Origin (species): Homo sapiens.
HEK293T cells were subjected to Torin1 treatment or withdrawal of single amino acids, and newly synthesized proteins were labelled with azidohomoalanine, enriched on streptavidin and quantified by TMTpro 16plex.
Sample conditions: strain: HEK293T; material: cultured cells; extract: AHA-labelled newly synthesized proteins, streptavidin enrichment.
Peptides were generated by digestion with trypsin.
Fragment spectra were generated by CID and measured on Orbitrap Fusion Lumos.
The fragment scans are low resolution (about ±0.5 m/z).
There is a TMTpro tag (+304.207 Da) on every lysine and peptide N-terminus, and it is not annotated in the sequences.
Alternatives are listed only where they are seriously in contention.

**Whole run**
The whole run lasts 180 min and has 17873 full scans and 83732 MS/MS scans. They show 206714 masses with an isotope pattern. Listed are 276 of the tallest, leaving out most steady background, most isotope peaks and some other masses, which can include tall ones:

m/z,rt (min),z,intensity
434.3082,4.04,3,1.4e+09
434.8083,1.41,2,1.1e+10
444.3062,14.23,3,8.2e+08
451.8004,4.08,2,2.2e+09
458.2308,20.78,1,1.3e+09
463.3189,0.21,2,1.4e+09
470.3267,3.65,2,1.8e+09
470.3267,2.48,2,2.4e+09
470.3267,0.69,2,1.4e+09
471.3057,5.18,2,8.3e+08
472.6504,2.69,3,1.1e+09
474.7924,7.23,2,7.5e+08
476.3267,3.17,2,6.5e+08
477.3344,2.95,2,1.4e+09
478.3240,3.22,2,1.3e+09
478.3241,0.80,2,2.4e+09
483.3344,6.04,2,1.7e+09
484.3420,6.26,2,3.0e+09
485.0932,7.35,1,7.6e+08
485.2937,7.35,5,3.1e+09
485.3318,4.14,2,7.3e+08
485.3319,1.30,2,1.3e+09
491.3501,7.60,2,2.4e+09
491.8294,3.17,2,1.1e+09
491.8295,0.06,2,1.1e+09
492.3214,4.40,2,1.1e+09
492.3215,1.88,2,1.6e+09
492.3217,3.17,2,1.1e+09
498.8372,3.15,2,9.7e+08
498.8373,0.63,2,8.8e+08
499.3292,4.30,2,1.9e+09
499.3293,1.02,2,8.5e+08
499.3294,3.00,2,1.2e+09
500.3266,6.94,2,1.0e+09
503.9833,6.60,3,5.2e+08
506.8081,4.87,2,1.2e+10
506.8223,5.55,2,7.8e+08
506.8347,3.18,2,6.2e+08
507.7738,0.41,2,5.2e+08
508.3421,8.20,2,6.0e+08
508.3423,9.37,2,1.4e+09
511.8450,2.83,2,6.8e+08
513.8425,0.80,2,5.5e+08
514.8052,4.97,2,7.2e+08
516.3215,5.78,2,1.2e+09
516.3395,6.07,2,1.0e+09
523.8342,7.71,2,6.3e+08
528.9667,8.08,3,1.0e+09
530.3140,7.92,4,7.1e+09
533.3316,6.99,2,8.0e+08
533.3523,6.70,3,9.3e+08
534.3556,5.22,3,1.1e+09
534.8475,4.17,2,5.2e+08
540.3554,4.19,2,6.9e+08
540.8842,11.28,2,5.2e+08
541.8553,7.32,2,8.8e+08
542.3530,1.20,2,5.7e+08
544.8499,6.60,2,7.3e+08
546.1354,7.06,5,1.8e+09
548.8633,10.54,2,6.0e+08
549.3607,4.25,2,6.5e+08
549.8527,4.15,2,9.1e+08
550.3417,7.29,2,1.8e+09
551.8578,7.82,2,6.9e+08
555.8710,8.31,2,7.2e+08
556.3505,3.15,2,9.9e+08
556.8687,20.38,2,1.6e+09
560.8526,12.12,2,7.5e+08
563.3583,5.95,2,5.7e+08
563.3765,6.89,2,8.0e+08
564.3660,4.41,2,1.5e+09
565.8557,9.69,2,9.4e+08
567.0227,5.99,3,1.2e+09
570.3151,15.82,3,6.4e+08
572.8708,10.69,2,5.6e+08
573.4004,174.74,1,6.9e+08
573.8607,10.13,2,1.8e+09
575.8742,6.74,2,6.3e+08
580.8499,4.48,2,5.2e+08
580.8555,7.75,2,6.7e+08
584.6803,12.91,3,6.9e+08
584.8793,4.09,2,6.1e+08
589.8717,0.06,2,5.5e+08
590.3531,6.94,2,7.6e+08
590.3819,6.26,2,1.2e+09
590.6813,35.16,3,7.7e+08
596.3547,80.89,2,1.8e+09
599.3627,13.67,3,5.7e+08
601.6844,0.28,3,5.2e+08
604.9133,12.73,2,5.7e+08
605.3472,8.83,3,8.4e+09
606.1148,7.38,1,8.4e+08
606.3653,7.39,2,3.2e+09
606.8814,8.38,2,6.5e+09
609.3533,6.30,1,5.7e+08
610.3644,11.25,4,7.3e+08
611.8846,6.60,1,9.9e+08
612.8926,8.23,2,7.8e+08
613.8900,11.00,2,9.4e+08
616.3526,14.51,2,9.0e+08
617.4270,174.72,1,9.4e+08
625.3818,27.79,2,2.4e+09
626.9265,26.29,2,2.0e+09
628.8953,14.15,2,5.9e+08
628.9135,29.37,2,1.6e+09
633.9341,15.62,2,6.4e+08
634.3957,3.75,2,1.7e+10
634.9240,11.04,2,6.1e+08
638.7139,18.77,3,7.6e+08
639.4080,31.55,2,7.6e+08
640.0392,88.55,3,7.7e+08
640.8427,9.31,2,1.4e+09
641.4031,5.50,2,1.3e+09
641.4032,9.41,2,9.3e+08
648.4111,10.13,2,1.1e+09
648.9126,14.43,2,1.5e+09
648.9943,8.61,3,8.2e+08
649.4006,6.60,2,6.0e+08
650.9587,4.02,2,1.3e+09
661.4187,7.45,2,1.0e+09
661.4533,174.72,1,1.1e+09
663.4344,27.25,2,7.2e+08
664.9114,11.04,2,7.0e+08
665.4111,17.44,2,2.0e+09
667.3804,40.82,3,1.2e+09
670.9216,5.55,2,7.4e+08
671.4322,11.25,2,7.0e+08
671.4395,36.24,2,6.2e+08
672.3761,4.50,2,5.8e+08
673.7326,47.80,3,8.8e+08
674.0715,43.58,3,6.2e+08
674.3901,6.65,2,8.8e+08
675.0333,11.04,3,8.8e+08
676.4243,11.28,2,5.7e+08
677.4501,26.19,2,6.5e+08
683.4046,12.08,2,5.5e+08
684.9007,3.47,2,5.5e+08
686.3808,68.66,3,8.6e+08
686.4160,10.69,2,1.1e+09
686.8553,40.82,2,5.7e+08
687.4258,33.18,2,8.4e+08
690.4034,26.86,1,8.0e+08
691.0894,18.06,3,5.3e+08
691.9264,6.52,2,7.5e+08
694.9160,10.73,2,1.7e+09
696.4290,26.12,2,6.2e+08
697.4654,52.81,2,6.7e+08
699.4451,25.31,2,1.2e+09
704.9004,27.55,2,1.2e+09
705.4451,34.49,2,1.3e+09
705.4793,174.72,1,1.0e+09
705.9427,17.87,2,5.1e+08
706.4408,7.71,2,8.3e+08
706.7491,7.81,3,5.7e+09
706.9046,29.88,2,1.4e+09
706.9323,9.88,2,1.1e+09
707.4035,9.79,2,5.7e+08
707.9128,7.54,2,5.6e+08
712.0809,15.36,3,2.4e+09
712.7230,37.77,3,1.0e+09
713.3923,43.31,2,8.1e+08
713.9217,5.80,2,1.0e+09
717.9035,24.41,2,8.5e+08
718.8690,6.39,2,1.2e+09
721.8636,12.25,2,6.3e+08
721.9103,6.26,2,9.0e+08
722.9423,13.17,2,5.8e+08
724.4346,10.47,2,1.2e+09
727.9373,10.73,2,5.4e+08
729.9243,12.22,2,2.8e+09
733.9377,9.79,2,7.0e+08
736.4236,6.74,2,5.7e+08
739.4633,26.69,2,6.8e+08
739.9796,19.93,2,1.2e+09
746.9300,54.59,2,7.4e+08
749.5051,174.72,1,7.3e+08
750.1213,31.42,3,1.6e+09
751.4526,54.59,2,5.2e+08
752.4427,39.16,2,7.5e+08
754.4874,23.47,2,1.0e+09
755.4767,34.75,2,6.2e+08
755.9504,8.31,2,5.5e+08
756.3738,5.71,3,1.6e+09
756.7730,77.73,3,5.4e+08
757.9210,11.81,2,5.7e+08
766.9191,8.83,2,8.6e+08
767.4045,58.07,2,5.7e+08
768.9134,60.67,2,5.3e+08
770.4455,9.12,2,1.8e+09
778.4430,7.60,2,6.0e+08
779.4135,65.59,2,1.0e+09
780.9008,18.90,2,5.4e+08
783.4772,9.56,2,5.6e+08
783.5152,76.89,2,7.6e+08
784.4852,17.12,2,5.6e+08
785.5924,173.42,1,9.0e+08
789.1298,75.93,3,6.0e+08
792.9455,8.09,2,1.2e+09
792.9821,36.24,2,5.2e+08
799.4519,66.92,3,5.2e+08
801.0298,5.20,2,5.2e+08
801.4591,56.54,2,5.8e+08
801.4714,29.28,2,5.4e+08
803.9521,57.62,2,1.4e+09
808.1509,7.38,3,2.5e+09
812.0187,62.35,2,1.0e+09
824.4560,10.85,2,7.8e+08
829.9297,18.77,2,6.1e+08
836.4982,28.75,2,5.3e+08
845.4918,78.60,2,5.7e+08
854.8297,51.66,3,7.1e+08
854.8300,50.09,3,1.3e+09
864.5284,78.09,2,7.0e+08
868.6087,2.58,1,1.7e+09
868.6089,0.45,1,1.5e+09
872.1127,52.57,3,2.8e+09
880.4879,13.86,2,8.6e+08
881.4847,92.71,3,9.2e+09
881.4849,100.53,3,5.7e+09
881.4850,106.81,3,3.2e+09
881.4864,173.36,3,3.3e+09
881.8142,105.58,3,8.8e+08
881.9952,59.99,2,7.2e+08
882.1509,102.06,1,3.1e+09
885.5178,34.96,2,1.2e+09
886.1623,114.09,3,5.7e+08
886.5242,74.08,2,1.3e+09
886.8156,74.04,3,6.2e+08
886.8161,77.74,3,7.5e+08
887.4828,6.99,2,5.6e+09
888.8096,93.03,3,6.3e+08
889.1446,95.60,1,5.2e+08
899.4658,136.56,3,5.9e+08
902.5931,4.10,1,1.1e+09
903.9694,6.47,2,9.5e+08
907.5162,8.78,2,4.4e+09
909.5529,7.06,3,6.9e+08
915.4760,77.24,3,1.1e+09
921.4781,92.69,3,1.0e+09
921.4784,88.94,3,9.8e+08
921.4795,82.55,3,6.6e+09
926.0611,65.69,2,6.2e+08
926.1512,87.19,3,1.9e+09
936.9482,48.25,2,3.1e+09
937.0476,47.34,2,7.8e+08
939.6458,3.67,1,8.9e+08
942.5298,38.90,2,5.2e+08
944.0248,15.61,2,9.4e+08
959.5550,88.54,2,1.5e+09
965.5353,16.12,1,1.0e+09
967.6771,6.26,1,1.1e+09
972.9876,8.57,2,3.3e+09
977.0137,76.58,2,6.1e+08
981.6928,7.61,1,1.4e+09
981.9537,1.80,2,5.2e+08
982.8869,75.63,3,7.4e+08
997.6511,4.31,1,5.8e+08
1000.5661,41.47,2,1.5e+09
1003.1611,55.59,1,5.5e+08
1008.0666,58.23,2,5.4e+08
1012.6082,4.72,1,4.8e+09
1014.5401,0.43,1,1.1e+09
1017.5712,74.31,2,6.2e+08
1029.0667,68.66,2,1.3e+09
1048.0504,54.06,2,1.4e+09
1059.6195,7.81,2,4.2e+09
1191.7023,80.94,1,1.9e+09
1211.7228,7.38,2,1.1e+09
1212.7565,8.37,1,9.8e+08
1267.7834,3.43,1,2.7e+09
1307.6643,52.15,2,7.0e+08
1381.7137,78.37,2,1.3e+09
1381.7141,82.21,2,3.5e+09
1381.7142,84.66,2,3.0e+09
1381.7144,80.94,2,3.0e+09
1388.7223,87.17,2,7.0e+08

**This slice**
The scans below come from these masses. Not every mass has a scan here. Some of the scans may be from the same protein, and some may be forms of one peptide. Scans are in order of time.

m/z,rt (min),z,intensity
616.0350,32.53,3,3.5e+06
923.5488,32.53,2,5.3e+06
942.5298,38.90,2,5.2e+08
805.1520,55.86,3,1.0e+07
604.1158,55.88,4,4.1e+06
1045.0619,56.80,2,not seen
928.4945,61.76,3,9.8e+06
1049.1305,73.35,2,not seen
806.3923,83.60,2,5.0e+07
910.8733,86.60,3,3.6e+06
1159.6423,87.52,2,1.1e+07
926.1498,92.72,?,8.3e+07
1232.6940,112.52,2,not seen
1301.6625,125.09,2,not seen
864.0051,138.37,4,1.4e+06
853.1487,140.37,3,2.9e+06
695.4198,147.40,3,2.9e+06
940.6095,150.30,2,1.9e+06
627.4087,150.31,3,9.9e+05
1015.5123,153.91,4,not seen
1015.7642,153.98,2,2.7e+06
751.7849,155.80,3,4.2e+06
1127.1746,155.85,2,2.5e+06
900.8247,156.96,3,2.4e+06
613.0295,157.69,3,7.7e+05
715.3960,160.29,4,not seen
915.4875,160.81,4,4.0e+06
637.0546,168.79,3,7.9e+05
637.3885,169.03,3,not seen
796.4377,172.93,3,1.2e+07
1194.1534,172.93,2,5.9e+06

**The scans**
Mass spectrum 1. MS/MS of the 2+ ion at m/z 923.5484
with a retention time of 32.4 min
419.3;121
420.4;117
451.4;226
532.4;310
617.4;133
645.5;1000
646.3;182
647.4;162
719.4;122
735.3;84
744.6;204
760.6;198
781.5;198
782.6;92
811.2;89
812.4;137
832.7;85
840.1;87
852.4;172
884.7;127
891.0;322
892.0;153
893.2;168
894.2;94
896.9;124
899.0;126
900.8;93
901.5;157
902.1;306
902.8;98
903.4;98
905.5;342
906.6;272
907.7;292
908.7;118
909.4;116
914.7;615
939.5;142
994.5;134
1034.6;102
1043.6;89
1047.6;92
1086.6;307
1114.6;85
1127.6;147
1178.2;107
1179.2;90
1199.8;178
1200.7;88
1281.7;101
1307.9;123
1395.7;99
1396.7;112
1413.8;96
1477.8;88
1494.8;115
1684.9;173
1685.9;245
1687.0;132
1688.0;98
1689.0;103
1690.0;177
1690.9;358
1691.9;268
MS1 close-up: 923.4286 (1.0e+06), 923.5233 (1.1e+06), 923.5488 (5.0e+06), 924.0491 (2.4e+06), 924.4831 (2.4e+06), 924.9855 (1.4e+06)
Best match: QTLLFSATQTK
Conf.: 99%
From: Probable ATP-dependent RNA helicase DDX10 (DDX10, Q13206)
Peak labels:
precursor-H2O^2+: 914.7
y7: 1086.6
b5: 907.7
y1: 451.4
b4: 760.6
y4: 781.5
y8: 1199.8
b3: 647.4
y6: 939.5
b6: 994.5
b5 M+1: 908.7
y10: 1413.8
b7-H2O: 1047.6
y4 M+1: 782.6
y8 M+1: 1200.7

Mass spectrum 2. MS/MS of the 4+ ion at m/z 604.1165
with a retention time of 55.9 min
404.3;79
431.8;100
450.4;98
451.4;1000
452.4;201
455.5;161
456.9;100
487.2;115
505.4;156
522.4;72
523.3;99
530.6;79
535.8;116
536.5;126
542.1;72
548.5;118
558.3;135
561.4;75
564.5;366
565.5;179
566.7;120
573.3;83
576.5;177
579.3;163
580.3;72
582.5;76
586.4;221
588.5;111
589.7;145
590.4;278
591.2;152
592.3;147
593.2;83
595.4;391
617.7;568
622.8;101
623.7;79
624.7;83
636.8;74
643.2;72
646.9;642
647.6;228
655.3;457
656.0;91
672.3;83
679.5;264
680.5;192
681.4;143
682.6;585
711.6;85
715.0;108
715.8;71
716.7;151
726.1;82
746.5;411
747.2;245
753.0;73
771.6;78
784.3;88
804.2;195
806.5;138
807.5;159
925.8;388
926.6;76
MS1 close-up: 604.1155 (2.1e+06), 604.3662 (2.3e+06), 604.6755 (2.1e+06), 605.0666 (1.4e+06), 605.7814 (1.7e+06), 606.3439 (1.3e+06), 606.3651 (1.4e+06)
Best match: KLESILAQDQDLK
Conf.: 99%
From: Probable ATP-dependent RNA helicase DDX10 (DDX10, Q13206)
Peak labels:
y1: 451.4
b6^2+: 646.9
b7^2+: 682.6
y8^2+: 617.7
b8^2+: 746.5
b11^2+: 925.8
y2: 564.5
b5^2+: 590.4
y3: 679.5
y1 M+1: 452.4
b9^2+: 804.2
y2 M+1: 565.5
y4: 807.5
y4^2+: 404.3
y7^2+: 561.4

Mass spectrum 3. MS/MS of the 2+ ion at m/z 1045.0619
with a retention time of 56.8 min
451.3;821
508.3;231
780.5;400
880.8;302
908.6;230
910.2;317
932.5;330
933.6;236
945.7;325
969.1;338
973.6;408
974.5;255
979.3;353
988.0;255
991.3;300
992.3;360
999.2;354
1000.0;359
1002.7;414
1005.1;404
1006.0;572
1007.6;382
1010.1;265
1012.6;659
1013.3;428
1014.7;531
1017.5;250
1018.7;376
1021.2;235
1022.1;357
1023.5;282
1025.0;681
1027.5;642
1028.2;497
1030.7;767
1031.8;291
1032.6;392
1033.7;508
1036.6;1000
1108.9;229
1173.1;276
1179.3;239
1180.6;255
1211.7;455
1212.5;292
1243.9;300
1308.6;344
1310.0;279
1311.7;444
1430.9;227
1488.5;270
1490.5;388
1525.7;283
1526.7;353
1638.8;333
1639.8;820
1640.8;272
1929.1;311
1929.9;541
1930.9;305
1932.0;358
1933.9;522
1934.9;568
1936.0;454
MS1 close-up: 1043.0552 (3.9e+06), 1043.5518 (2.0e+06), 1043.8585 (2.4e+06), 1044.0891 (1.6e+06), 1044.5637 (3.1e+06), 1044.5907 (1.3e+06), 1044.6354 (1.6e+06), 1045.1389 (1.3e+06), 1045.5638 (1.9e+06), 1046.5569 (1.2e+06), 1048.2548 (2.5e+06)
Best match: EMSETSELWQIK
Conf.: 90%
From: Anaphase-promoting complex subunit 1 (ANAPC1, Q9H1A4)
Peak labels:
y1: 451.3
b8: 1211.7
y5-H2O: 973.6
y8: 1308.6
b11: 1638.8
b8 M+1: 1212.5
b10: 1525.7
y5-H2O M+1: 974.5

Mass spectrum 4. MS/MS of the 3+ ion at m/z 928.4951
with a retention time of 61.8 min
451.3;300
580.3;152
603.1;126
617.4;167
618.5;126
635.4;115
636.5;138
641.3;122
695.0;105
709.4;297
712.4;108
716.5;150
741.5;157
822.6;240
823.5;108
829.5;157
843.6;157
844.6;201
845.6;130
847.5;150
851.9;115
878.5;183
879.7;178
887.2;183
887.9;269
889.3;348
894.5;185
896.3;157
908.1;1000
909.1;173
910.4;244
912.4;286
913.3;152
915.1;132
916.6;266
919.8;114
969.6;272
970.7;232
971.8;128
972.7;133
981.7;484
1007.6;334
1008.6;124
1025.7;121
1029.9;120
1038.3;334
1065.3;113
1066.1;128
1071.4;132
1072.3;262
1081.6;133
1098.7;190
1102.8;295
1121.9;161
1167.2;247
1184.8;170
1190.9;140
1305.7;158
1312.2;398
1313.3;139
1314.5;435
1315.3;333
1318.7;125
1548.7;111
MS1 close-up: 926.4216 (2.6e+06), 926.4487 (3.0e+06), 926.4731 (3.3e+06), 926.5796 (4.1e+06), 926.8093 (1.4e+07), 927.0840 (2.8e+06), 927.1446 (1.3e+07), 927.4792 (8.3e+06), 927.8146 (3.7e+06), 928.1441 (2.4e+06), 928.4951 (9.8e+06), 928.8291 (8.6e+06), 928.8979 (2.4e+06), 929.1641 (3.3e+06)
Best match: VNVVQYPELSDHEFIEEK
Conf.: 99%
From: Anaphase-promoting complex subunit 1 (ANAPC1, Q9H1A4)
Peak labels:
b13^2+: 908.1
b14^2+: 981.7
y12^2+: 889.3
b15^2+: 1038.3
b6: 1007.6
y1: 451.3
y3: 709.4
b16^2+: 1102.8
y5: 969.6
b17^2+: 1167.2
y4: 822.6
b5: 844.6
y6: 1098.7
b3: 617.4
b12^2+: 843.6
y2: 580.3
b4: 716.5
y17^2+: 1190.9
b14-H2O^2+: 972.7
y6-NH3: 1081.6
b5 M+1: 845.6
b6 M+1: 1008.6
y14-H2O^2+: 1025.7
y4 M+1: 823.5

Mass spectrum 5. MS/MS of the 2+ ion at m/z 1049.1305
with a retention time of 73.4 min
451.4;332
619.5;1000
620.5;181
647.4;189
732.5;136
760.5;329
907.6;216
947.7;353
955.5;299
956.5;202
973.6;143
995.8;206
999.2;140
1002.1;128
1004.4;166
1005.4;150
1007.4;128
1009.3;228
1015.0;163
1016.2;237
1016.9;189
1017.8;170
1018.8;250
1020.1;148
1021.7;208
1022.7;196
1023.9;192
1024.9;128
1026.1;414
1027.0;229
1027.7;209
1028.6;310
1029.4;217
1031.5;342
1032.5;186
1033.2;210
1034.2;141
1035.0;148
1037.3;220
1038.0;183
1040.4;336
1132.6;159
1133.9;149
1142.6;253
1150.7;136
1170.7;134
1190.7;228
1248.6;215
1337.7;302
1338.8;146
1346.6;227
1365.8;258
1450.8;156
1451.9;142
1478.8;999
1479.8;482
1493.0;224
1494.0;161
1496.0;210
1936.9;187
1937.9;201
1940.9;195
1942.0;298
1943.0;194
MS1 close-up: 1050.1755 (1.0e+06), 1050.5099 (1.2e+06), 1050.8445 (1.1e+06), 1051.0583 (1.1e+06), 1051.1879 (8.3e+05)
Best match: TQLIFGSVTNIPAK
Conf.: 99%
From: Anaphase-promoting complex subunit 1 (ANAPC1, Q9H1A4)
Peak labels:
y3 or a3: 619.5
b11: 1478.8
b11 M+1: 1479.8
y6: 947.7
precursor-H2O^2+: 1040.4
y1: 451.4
b4: 760.5
y10: 1337.7
b10: 1365.8
y9: 1190.7
b5: 907.6
b3: 647.4
y11: 1450.8
y10 M+1: 1338.8
y11 M+1: 1451.9
y4: 732.5
b8: 1150.7

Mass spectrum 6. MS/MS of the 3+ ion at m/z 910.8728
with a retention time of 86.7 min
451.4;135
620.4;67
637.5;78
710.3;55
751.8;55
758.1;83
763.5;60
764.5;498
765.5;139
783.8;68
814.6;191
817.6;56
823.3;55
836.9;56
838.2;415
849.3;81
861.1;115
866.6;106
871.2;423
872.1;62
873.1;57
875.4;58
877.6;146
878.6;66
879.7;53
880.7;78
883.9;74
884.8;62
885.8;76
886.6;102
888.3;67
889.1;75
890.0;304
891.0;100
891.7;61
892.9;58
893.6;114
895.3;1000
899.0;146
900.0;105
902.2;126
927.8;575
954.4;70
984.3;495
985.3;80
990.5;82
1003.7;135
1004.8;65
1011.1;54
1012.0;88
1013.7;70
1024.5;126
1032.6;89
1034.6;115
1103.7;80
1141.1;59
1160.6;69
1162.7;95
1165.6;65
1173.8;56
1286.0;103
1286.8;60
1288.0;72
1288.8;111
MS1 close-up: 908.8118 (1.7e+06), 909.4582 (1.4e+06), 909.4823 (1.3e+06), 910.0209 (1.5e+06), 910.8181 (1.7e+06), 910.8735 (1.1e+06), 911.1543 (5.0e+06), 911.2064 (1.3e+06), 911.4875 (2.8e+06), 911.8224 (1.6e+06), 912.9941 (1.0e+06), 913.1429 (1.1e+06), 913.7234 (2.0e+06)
Best match: YKEDGEALLILLPSEK
Conf.: 99%
From: Probable ATP-dependent RNA helicase DDX10 (DDX10, Q13206)
Peak labels:
b11^2+: 927.8
y4: 764.5
b12^2+: 984.3
b10^2+: 871.2
b9^2+: 814.6
y5: 877.6
y1: 451.4
b13^2+: 1032.6
b8^2+: 758.1
y6: 990.5
y7: 1103.7
y5 M+1: 878.6

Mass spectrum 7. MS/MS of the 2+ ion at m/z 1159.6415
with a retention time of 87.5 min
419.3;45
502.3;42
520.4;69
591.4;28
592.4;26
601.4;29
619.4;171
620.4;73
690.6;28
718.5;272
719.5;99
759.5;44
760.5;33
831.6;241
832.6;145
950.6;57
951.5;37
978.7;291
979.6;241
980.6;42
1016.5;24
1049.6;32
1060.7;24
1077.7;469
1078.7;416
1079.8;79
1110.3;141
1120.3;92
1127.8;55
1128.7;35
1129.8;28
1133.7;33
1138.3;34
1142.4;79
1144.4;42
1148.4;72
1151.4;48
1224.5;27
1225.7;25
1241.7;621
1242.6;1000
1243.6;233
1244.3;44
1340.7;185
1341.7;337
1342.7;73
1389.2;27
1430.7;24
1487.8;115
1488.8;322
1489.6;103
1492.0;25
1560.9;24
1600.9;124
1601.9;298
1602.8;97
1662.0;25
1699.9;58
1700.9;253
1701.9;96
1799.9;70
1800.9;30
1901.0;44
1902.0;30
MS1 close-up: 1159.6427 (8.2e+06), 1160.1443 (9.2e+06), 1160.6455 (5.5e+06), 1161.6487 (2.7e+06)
Best match: NTVVLFVPQQEAWVVER
Conf.: 99%
From: Stomatin-like protein 2, mitochondrial (STOML2, Q9UJZ1)
Peak labels:
y10: 1241.7
b7: 1077.7
b6: 978.7
b4: 718.5
b5: 831.6
y11: 1340.7
b3: 619.4
b5 M+1: 832.6
y13: 1600.9
y12: 1487.8
b4 M+1: 719.5
b3 M+1: 620.4
b13-NH3: 1799.9
b2: 520.4
y14: 1699.9
b1: 419.3
y6: 759.5
b13-NH3 M+1: 1800.9
b3-H2O: 601.4
a4: 690.6
a3: 591.4
y8: 1016.5
b7-NH3: 1060.7

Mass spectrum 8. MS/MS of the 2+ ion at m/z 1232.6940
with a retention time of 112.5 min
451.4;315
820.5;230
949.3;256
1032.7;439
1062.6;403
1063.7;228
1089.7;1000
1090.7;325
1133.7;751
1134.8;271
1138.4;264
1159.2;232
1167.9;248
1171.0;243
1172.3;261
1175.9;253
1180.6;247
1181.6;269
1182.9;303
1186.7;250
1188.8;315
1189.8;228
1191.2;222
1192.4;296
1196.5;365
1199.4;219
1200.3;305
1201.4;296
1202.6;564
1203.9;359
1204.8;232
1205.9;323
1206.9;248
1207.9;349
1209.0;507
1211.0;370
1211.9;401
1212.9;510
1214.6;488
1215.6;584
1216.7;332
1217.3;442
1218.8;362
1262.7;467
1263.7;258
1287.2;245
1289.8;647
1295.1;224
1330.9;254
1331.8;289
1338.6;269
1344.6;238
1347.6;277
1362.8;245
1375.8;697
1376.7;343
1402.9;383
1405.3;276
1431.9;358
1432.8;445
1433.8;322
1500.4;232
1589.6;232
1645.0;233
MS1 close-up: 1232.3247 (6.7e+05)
Best match: EADTVELAELGPLLEEK
Conf.: 90%
From: Adiponectin receptor protein 1 (ADIPOR1, Q96A54)
Peak labels:
y7: 1089.7
b8: 1133.7
b10: 1375.8
y8: 1202.6
b9: 1262.7
b11: 1432.8
y6: 1032.7
b7: 1062.6
y10: 1402.9
b10 M+1: 1376.7
y7 M+1: 1090.7
b11 M+1: 1433.8
y1: 451.4
y9: 1331.8
b8 M+1: 1134.8
b9 M+1: 1263.7
y12: 1645.0
b5: 820.5
b7 M+1: 1063.7

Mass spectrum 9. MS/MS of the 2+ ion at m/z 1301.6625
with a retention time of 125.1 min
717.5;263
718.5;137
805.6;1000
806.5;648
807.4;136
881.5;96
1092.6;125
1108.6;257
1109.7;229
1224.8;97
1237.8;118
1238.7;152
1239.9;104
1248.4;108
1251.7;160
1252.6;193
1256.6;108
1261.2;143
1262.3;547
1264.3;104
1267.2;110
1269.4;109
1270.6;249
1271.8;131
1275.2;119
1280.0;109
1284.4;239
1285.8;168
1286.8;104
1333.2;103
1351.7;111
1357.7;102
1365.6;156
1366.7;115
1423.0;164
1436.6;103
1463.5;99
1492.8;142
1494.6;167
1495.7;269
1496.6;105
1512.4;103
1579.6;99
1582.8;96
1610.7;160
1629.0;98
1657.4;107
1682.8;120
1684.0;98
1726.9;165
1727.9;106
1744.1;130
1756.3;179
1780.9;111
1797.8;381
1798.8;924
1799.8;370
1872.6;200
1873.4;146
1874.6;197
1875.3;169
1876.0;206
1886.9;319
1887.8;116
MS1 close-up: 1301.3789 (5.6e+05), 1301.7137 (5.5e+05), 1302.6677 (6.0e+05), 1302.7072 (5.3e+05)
Best match: ALLDYLDENTETDPSLVFSR
Conf.: 90%
From: Nipped-B-like protein (NIPBL, Q6KC79)
Peak labels:
y7: 805.6
y7 M+1: 806.5
b13: 1797.8
b4: 717.5
b7: 1108.6
b7 M+1: 1109.7
y13: 1494.6
y11: 1251.7
y12: 1365.6
b4 M+1: 718.5
b12: 1682.8
b8: 1237.8
y12 M+1: 1366.7
b9: 1351.7
b13-NH3: 1780.9
b12 M+1: 1684.0

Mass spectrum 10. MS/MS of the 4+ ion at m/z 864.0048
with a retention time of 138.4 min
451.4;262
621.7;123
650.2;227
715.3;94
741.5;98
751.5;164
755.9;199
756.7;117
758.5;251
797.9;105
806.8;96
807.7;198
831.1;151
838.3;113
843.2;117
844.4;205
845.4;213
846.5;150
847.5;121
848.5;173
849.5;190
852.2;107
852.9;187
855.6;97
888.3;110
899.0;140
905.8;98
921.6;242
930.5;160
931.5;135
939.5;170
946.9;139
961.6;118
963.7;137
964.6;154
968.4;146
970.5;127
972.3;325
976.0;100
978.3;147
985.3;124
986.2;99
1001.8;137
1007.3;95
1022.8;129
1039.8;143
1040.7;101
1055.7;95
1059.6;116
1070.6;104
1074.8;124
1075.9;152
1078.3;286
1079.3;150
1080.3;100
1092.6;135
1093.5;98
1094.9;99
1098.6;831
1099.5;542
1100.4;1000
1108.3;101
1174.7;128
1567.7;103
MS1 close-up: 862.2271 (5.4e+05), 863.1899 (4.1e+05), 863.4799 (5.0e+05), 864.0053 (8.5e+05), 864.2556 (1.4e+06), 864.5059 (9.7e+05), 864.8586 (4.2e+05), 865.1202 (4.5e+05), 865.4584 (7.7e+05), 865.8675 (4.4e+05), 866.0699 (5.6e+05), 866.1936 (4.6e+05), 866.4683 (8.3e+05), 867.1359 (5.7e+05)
Best match: FISTKLPDKTVEFLQEYIVNR
Conf.: 95%
From: A-kinase anchor protein 8 (AKAP8, O43823)
Peak labels:
y13^2+ or b9^2+: 972.3
y15^2+: 1078.3
y7: 921.6
b6^2+: 650.2
y12^2+ or b8^2+: 755.9
b10^2+ or b18^3+: 1022.8
b11^3+: 715.3

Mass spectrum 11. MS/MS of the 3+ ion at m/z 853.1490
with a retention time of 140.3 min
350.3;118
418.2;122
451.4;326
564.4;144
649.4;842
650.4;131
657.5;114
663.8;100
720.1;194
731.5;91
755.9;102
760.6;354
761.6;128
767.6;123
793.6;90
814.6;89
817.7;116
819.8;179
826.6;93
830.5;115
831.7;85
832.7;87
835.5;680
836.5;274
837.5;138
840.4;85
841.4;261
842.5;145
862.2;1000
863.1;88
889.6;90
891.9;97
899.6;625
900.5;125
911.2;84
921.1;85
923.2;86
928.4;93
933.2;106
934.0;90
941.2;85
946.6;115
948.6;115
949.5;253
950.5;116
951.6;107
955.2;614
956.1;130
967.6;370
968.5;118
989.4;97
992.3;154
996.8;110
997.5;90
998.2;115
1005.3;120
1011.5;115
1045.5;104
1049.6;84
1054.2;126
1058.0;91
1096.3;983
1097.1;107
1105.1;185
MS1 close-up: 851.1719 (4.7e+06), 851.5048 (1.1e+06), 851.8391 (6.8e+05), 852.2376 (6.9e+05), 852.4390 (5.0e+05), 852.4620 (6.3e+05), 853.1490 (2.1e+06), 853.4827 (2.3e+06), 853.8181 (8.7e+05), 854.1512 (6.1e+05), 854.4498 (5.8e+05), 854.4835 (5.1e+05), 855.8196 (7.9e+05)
Best match: DYIASLPFQVANVWPTK
Conf.: 90%
From: Anaphase-promoting complex subunit 1 (ANAPC1, Q9H1A4)
Peak labels:
b13^2+: 862.2
y3: 649.4
y4: 835.5
b14^2+: 955.2
b6: 967.6
y1: 451.4
b6-H2O: 949.5
b10^2+: 720.1
y3 M+1: 650.4
b16^2+: 1054.2
b4: 767.6
b6 M+1: 968.5
b6-H2O M+1: 950.5

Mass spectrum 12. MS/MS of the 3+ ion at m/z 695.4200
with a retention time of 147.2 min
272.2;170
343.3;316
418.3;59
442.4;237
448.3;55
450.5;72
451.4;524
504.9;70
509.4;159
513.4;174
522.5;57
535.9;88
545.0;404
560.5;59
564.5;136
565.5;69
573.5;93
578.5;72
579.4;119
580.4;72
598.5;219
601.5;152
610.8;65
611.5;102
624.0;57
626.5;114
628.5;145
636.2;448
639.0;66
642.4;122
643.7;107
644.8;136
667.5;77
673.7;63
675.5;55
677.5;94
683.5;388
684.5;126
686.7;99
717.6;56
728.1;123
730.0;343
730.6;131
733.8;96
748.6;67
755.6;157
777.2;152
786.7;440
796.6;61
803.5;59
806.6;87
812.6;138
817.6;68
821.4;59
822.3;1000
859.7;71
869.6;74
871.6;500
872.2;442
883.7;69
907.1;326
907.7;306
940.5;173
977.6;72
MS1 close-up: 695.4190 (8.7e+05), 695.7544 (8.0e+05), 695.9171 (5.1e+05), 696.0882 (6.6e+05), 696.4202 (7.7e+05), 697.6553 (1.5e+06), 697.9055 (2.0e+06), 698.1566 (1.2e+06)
Best match: LPIPEYALSLGLAVAPR
Conf.: 90%
From: Probable ATP-dependent RNA helicase DDX10 (DDX10, Q13206)
Peak labels:
b13^2+: 822.3
b14^2+: 871.6
b9-H2O^2+: 636.2
b12^2+: 786.7
b7^2+: 545.0
y7: 683.5
b11^2+: 730.0
b15^2+: 907.1
y3: 343.3
y4: 442.4
y5: 513.4
y2: 272.2
b8^2+: 601.5
b3: 628.5
b9^2+: 644.8
y7 M+1: 684.5
y6: 626.5
y9: 883.7
y8: 796.6
b1: 418.3

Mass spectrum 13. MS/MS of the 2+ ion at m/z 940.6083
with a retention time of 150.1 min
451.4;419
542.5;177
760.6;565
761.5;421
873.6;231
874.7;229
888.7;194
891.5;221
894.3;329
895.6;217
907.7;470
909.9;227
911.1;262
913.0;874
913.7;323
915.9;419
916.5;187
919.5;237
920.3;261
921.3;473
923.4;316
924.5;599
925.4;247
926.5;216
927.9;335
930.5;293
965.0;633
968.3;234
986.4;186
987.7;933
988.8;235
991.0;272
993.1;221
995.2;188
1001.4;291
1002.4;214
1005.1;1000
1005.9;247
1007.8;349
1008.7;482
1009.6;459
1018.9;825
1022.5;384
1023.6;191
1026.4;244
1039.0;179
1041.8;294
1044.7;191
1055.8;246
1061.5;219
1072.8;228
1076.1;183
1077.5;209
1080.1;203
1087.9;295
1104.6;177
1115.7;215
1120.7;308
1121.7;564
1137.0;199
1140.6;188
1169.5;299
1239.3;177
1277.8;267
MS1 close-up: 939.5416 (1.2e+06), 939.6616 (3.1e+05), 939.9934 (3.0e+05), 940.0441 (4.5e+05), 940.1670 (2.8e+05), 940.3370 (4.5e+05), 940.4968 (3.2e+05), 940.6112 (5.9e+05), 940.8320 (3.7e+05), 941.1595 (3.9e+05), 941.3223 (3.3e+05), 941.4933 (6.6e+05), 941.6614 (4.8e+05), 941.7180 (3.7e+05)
Best match: FLTEVLLPIVK
Conf.: 90%
From: Mediator of RNA polymerase II transcription subunit 23 (MED23, Q9ULK4)
Peak labels:
y4: 760.6
y1: 451.4
b6: 1007.8
b7: 1120.7
y5: 873.6

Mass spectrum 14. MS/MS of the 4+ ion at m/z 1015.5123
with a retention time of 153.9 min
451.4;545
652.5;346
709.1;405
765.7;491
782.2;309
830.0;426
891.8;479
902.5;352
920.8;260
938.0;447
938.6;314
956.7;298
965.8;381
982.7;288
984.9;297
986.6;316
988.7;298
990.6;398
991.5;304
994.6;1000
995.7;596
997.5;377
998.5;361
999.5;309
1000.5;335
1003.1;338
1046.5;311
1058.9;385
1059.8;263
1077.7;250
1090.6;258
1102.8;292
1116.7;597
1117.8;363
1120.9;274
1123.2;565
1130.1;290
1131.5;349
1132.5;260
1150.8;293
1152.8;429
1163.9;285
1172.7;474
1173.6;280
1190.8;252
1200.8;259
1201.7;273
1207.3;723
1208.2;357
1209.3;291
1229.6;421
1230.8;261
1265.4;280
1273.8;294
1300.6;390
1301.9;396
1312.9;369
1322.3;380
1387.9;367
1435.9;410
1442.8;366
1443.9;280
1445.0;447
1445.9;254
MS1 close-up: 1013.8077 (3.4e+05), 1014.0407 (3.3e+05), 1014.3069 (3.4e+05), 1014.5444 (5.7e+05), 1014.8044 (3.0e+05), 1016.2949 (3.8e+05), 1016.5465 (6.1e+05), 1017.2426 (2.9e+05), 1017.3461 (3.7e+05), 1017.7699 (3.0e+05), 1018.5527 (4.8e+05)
Best match: EVAETSMHNLLETDIEQVSQLSALVDAQLDYHR
Conf.: 99%
From: Endophilin-A2 (SH3GL1, Q99961)
Peak labels:
b15^2+: 994.6
y9: 1116.7
b17^2+: 1123.2
b11^2+: 765.7
b18^2+: 1172.7
b14^2+: 938.0
y30^3+: 1152.8
b12^2+: 830.0
y10: 1229.6
y25^2+: 1435.9
b10^2+: 709.1
y11: 1300.6
b16^2+: 1058.9
y23^2+: 1322.3
y12: 1387.9
y9 M+1: 1117.8
y7: 902.5
b9^2+: 652.5
y20^2+: 1150.8
y22^2+: 1265.4
y10 M+1: 1230.8

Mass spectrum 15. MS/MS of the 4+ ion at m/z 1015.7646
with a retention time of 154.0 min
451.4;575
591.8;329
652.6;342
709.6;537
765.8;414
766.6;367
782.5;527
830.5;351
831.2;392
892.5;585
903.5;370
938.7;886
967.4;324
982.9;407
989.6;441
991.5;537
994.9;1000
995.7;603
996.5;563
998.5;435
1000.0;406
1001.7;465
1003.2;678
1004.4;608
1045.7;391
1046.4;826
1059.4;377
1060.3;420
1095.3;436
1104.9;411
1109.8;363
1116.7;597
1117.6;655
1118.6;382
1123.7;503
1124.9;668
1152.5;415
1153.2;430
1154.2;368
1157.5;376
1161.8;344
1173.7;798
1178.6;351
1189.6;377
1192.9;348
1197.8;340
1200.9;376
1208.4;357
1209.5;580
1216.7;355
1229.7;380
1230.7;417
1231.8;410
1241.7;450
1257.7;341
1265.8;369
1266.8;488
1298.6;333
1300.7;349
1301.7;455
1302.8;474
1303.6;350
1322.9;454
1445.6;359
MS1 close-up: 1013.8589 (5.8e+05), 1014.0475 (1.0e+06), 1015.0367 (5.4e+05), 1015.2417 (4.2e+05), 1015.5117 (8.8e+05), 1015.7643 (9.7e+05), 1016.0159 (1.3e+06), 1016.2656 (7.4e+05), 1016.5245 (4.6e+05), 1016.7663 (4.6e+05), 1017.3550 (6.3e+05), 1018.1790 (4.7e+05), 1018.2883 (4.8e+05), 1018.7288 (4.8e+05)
Compared with scan 14, this peptide measures about 1.01 Da heavier. Shared peaks include scan 14's b10^2+, b12^2+, b16^2+, b17^2+, y9, y10, y11 and y22^2+.
Best match: EVAETSMHN(deam)LLETDIEQVSQLSALVDAQLDYHR
Conf.: 75%
Other possibilities: EVAETSMHNLLETDIEQVSQLSALVDAQLDYHR as its M+1 isotope (confidence 5%)
From: Endophilin-A2 (SH3GL1, Q99961)
Peak labels (top candidate):
b14^2+: 938.7
y9: 1116.7
b10^2+: 709.6
b17^2+: 1123.7
y6: 831.2
y10: 1229.7
b16^2+: 1059.4
b8: 1189.6
y22^2+: 1265.8
b19^2+: 1216.7
b12^2+: 830.5
y11: 1300.7

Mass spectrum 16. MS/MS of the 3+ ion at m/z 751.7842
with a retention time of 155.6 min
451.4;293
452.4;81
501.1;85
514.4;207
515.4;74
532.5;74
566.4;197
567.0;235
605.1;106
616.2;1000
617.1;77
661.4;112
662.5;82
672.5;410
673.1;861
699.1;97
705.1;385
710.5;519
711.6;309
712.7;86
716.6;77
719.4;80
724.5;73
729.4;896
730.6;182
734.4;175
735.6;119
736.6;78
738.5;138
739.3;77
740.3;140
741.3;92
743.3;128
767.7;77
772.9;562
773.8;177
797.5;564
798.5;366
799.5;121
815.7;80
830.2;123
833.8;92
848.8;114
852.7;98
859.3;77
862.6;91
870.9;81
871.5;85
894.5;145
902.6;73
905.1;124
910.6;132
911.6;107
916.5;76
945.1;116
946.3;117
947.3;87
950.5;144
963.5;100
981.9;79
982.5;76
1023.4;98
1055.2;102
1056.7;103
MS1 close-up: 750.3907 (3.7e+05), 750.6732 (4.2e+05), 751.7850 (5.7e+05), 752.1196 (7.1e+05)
Best match: LLGSLDEVVLLSPVPELR
Conf.: 90%
From: Anaphase-promoting complex subunit 1 (ANAPC1, Q9H1A4)
Peak labels:
b9^2+: 616.2
b11^2+: 729.4
y7: 797.5
b12^2+: 772.9
y6: 710.5
b10^2+: 672.5
y7 M+1: 798.5
y6 M+1: 711.6
y4: 514.4
y8: 910.6
y15^2+: 833.8
b14^2+: 870.9
y4 M+1: 515.4
y13-H2O^2+: 724.5

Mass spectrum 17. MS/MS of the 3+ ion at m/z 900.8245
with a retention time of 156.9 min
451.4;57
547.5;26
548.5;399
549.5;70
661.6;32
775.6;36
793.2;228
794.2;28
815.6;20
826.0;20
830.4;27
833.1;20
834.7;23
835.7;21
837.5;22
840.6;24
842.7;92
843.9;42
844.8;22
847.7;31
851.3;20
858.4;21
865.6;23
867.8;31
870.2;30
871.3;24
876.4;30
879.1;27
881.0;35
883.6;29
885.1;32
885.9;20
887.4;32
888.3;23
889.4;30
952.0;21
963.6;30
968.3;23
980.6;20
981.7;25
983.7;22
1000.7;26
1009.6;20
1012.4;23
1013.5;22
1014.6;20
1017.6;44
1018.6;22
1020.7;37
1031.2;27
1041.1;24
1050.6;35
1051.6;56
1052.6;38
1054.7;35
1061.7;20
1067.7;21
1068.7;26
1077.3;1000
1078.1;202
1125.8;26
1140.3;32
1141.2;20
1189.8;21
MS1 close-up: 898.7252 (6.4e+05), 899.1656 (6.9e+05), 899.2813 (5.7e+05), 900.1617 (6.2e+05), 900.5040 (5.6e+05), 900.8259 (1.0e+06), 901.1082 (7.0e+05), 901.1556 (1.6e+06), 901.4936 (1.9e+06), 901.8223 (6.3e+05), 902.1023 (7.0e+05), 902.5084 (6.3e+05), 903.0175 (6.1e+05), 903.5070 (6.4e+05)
Best match: ILDMGFADTMNAVIENLPK
Conf.: 90%
From: Probable ATP-dependent RNA helicase DDX10 (DDX10, Q13206)
Peak labels:
b17^2+: 1077.3
y2: 548.5
b12^2+: 793.2
b13^2+: 842.7
y2 M+1: 549.5
y1: 451.4
y4: 775.6
y3: 661.6
y6-NH3: 1000.7
b6: 981.7

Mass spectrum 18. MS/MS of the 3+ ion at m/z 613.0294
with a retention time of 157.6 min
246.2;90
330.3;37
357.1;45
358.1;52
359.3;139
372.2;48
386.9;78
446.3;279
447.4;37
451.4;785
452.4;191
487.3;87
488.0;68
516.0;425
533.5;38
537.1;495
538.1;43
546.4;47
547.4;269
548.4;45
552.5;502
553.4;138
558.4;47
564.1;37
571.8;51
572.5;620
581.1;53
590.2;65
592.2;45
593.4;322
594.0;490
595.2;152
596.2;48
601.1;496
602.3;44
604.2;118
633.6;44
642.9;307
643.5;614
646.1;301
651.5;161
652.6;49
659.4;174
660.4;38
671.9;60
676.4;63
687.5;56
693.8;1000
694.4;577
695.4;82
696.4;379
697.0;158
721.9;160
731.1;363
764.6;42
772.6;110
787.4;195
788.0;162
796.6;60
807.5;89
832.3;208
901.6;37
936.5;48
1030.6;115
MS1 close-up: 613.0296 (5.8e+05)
Best match: QLILEEIFTSLAR
Conf.: 99%
From: Nipped-B-like protein (NIPBL, Q6KC79)
Peak labels:
b7^2+: 572.5
y6: 694.4
b6^2+: 516.0
b9^2+: 696.4
b10-H2O^2+: 731.1
b8^2+: 646.1
y4: 446.3
y5: 547.4
b12^2+: 832.3
b3: 659.4
y3: 359.3
b6: 1030.6
b4: 772.6
y2: 246.2
y7: 807.5
y6 M+1: 695.4
y6-H2O: 676.4
b11^2+: 796.6
b9-H2O^2+: 687.5
y8: 936.5
b2: 546.4
y5 M+1: 548.4
b3 M+1: 660.4
y9^2+: 533.5
y4 M+1: 447.4
b5: 901.6

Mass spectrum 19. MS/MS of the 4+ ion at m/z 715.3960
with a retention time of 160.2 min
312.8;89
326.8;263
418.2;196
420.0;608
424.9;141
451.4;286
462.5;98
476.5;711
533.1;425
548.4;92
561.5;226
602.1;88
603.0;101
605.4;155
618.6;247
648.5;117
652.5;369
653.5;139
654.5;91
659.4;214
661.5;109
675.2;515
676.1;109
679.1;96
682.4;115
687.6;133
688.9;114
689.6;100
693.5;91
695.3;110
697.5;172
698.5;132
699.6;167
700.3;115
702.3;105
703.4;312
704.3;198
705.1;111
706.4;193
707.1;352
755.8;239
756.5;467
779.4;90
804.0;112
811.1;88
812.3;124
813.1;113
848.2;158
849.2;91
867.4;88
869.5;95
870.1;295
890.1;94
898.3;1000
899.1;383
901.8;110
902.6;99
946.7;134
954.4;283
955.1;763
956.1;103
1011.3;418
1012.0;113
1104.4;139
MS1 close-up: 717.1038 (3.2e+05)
Best match: LPHWLLGNLVSDFVDTFRPTAR
Conf.: 99%
From: Mediator of RNA polymerase II transcription subunit 23 (MED23, Q9ULK4)
Peak labels:
y16^2+: 898.3
b5^2+: 476.5
b4^2+: 420.0
b9^2+: 675.2
b6^2+: 533.1
y18^2+: 1011.3
b3: 652.5
y17^2+: 954.4
b3^2+: 326.8
b8^2+: 618.6
y13^2+: 755.8
b7^2+: 561.5
b1: 418.2
y12^2+: 706.4
y7^2+: 424.9
b3 M+1: 653.5
y19^2+: 1104.4
y14^2+: 812.3
y15^2+: 869.5

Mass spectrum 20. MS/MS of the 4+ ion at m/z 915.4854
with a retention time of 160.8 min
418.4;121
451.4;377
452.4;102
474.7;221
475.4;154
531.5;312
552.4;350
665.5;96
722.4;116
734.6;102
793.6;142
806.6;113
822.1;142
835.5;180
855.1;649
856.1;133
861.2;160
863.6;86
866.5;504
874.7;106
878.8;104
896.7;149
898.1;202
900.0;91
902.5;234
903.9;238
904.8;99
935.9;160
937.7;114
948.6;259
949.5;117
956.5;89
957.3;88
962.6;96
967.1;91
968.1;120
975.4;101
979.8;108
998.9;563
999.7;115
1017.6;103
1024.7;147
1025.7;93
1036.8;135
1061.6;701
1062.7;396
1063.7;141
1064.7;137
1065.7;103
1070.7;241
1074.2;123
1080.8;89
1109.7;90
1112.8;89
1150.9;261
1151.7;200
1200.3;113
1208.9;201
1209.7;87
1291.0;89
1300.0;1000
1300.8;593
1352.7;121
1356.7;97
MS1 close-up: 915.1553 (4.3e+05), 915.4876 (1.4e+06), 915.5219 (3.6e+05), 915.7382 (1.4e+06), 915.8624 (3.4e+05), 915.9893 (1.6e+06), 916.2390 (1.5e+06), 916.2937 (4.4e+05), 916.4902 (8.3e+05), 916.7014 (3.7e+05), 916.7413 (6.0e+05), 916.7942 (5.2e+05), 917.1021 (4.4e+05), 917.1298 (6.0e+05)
Best match: DSNTILLPSNPGDVTSMVAQAMGVYGALTK
Conf.: 90%
From: Stomatin-like protein 2, mitochondrial (STOML2, Q9UJZ1)
Peak labels:
y23^2+: 1300.0
b7: 1061.6
b7 M+1: 1062.7
y1: 451.4
y2: 552.4
b7^2+: 531.5
y20^2+: 1150.9
b6: 948.6
b21^2+: 1208.9
b5: 835.5
y5: 793.6
b6 M+1: 949.5
b4: 722.4
y1 M+1: 452.4
y3: 665.5
y6: 956.5
y8: 1112.8

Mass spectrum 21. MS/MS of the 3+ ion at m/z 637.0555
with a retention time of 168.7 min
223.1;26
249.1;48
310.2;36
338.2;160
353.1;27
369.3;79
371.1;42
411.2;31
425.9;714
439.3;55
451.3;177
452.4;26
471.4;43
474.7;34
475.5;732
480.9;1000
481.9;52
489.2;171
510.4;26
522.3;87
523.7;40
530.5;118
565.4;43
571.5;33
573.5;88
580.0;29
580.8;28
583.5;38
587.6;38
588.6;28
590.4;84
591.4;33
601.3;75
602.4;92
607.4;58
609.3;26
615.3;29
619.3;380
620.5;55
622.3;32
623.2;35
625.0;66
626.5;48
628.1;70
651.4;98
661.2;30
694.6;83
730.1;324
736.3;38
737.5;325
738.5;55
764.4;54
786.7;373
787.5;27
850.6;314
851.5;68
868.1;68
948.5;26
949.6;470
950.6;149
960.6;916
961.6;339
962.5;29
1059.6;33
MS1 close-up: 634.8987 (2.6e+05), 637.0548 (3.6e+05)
Best match: TLAFLVPVLEALYR
Conf.: 99%
From: Probable ATP-dependent RNA helicase DDX10 (DDX10, Q13206)
Peak labels:
y8^2+: 480.9
y8: 960.6
b6^2+: 475.5
b5^2+: 425.9
b6: 949.6
b12^2+: 786.7
y8 M+1: 961.6
b4: 737.5
b11^2+: 730.1
b5: 850.6
y3: 451.3
y2: 338.2
b6 M+1: 950.6
y9^2+: 530.5
y5: 651.4
b8^2+: 573.5
y4: 522.3
b3: 590.4
b10^2+: 694.6
b13^2+: 868.1
b5 M+1: 851.5
b4 M+1: 738.5
y6: 764.4
b3 M+1: 591.4
y9: 1059.6
y3 M+1: 452.4

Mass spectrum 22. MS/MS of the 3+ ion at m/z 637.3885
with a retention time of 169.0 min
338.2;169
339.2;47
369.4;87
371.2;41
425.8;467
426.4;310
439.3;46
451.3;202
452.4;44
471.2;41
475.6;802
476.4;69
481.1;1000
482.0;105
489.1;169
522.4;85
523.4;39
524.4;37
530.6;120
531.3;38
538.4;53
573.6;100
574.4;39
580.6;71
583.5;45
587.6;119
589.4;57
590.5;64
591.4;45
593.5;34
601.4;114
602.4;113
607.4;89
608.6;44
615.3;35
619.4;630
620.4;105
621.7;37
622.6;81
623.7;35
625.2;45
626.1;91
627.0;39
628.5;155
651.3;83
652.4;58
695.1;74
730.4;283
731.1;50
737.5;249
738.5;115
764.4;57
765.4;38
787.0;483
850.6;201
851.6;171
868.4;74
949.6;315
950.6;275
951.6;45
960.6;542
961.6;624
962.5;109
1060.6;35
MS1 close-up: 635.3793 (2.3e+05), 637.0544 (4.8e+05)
Best match: TLAFLVPVLEALYR as its M+1 isotope
Conf.: 99%
From: Probable ATP-dependent RNA helicase DDX10 (DDX10, Q13206)
Peak labels:
y8^2+: 481.1
y8: 960.6
b5^2+: 425.8
b6: 949.6
b11^2+: 730.4
b4: 737.5
y3: 451.3
b5: 850.6
y2: 338.2
y9^2+: 530.6
b4 M+1: 738.5
b8^2+: 573.6
b4^2+: 369.4
y4: 522.4
y5: 651.3
b3: 590.5
y6: 764.4
y3 M+1: 452.4
y4 M+1: 523.4

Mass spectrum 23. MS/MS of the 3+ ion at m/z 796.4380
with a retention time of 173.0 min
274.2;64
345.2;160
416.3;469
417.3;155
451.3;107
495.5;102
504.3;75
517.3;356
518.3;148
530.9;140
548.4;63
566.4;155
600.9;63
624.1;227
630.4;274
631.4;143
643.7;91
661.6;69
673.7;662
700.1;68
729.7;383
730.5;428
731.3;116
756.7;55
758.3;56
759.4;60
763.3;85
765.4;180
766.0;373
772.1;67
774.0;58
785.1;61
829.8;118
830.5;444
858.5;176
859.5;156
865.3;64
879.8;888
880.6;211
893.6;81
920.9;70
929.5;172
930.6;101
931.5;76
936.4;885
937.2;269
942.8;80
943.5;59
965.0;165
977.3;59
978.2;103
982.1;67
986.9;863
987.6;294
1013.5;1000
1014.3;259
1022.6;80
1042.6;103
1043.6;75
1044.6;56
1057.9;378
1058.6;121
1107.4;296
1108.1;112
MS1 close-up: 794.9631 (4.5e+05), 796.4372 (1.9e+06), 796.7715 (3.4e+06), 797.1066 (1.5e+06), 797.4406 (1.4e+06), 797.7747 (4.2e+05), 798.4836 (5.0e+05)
Best match: ETPEEVAADVLAEVITAAVR
Conf.: 90%
From: A-kinase anchor protein 8 (AKAP8, O43823)
Peak labels:
b14^2+: 879.8
b15^2+: 936.4
b16^2+: 986.9
b10^2+: 673.7
y4: 416.3
b11^2+: 729.7
b18^2+: 1057.9
y5: 517.3
b19^2+: 1107.4
y6: 630.4
b12^2+: 765.4
y8: 858.5
y9: 929.5
y3: 345.2
b8^2+: 566.4
y4 M+1: 417.3
y5 M+1: 518.3
y6 M+1: 631.4
b7^2+: 530.9
b13^2+: 829.8
y10: 1042.6
y9 M+1: 930.6
y10 M+1: 1043.6
y14^2+: 700.1
y2: 274.2

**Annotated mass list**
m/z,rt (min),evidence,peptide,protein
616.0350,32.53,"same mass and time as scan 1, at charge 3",QTLLFSATQTK,DDX10
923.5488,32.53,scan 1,QTLLFSATQTK,DDX10
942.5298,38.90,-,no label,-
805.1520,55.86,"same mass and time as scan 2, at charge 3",KLESILAQDQDLK,DDX10
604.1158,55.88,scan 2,KLESILAQDQDLK,DDX10
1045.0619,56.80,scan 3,EMSETSELWQIK,ANAPC1
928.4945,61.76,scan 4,VNVVQYPELSDHEFIEEK,ANAPC1
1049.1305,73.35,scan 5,TQLIFGSVTNIPAK,ANAPC1
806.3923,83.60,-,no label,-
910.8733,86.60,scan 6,YKEDGEALLILLPSEK,DDX10
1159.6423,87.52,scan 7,NTVVLFVPQQEAWVVER,STOML2
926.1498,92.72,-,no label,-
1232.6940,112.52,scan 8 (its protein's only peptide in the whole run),EADTVELAELGPLLEEK,ADIPOR1 (rests on one peptide)
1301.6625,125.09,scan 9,ALLDYLDENTETDPSLVFSR,NIPBL
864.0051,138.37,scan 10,FISTKLPDKTVEFLQEYIVNR,AKAP8
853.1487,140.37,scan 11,DYIASLPFQVANVWPTK,ANAPC1
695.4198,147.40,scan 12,LPIPEYALSLGLAVAPR,DDX10
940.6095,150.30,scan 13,FLTEVLLPIVK,MED23
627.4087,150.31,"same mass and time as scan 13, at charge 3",FLTEVLLPIVK,MED23
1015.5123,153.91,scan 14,EVAETSMHNLLETDIEQVSQLSALVDAQLDYHR,SH3GL1
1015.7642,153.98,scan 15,EVAETSMHN(deam)LLETDIEQVSQLSALVDAQLDYHR (modification uncertain),SH3GL1
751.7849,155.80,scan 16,LLGSLDEVVLLSPVPELR,ANAPC1
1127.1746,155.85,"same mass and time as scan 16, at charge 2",LLGSLDEVVLLSPVPELR,ANAPC1
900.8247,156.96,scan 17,ILDMGFADTMNAVIENLPK,DDX10
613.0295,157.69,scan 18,QLILEEIFTSLAR,NIPBL
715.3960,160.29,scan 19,LPHWLLGNLVSDFVDTFRPTAR,MED23
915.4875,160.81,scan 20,DSNTILLPSNPGDVTSMVAQAMGVYGALTK,STOML2
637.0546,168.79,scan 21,TLAFLVPVLEALYR,DDX10
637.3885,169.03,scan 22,TLAFLVPVLEALYR as its M+1 isotope,DDX10
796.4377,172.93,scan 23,ETPEEVAADVLAEVITAAVR,AKAP8
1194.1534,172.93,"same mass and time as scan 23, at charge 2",ETPEEVAADVLAEVITAAVR,AKAP8

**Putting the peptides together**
- Scans 1, 2, 6, 12, 17, 21 and 22: 6 peptides of Probable ATP-dependent RNA helicase DDX10 (DDX10, Q13206). These scans cover residues 120-133, 227-245, 248-258, 409-424, 453-465 and 493-509 of its 875 residues.
- Scans 3, 4, 5, 11 and 16: 5 peptides of Anaphase-promoting complex subunit 1 (ANAPC1, Q9H1A4). These scans cover residues 168-184, 464-477, 544-561, 1049-1066 and 1804-1815 of its 1944 residues.
- Scans 7 and 20: 2 peptides of Stomatin-like protein 2, mitochondrial (STOML2, Q9UJZ1). These scans cover residues 35-51 and 292-321 of its 356 residues.
- Scans 9 and 18: 2 peptides of Nipped-B-like protein (NIPBL, Q6KC79). These scans cover residues 1450-1462 and 1654-1673 of its 2804 residues.
- Scans 10 and 23: 2 peptides of A-kinase anchor protein 8 (AKAP8, O43823). These scans cover residues 420-440 and 568-587 of its 692 residues.
- Scans 13 and 19: 2 peptides of Mediator of RNA polymerase II transcription subunit 23 (MED23, Q9ULK4). These scans cover residues 196-217 and 1230-1240 of its 1368 residues.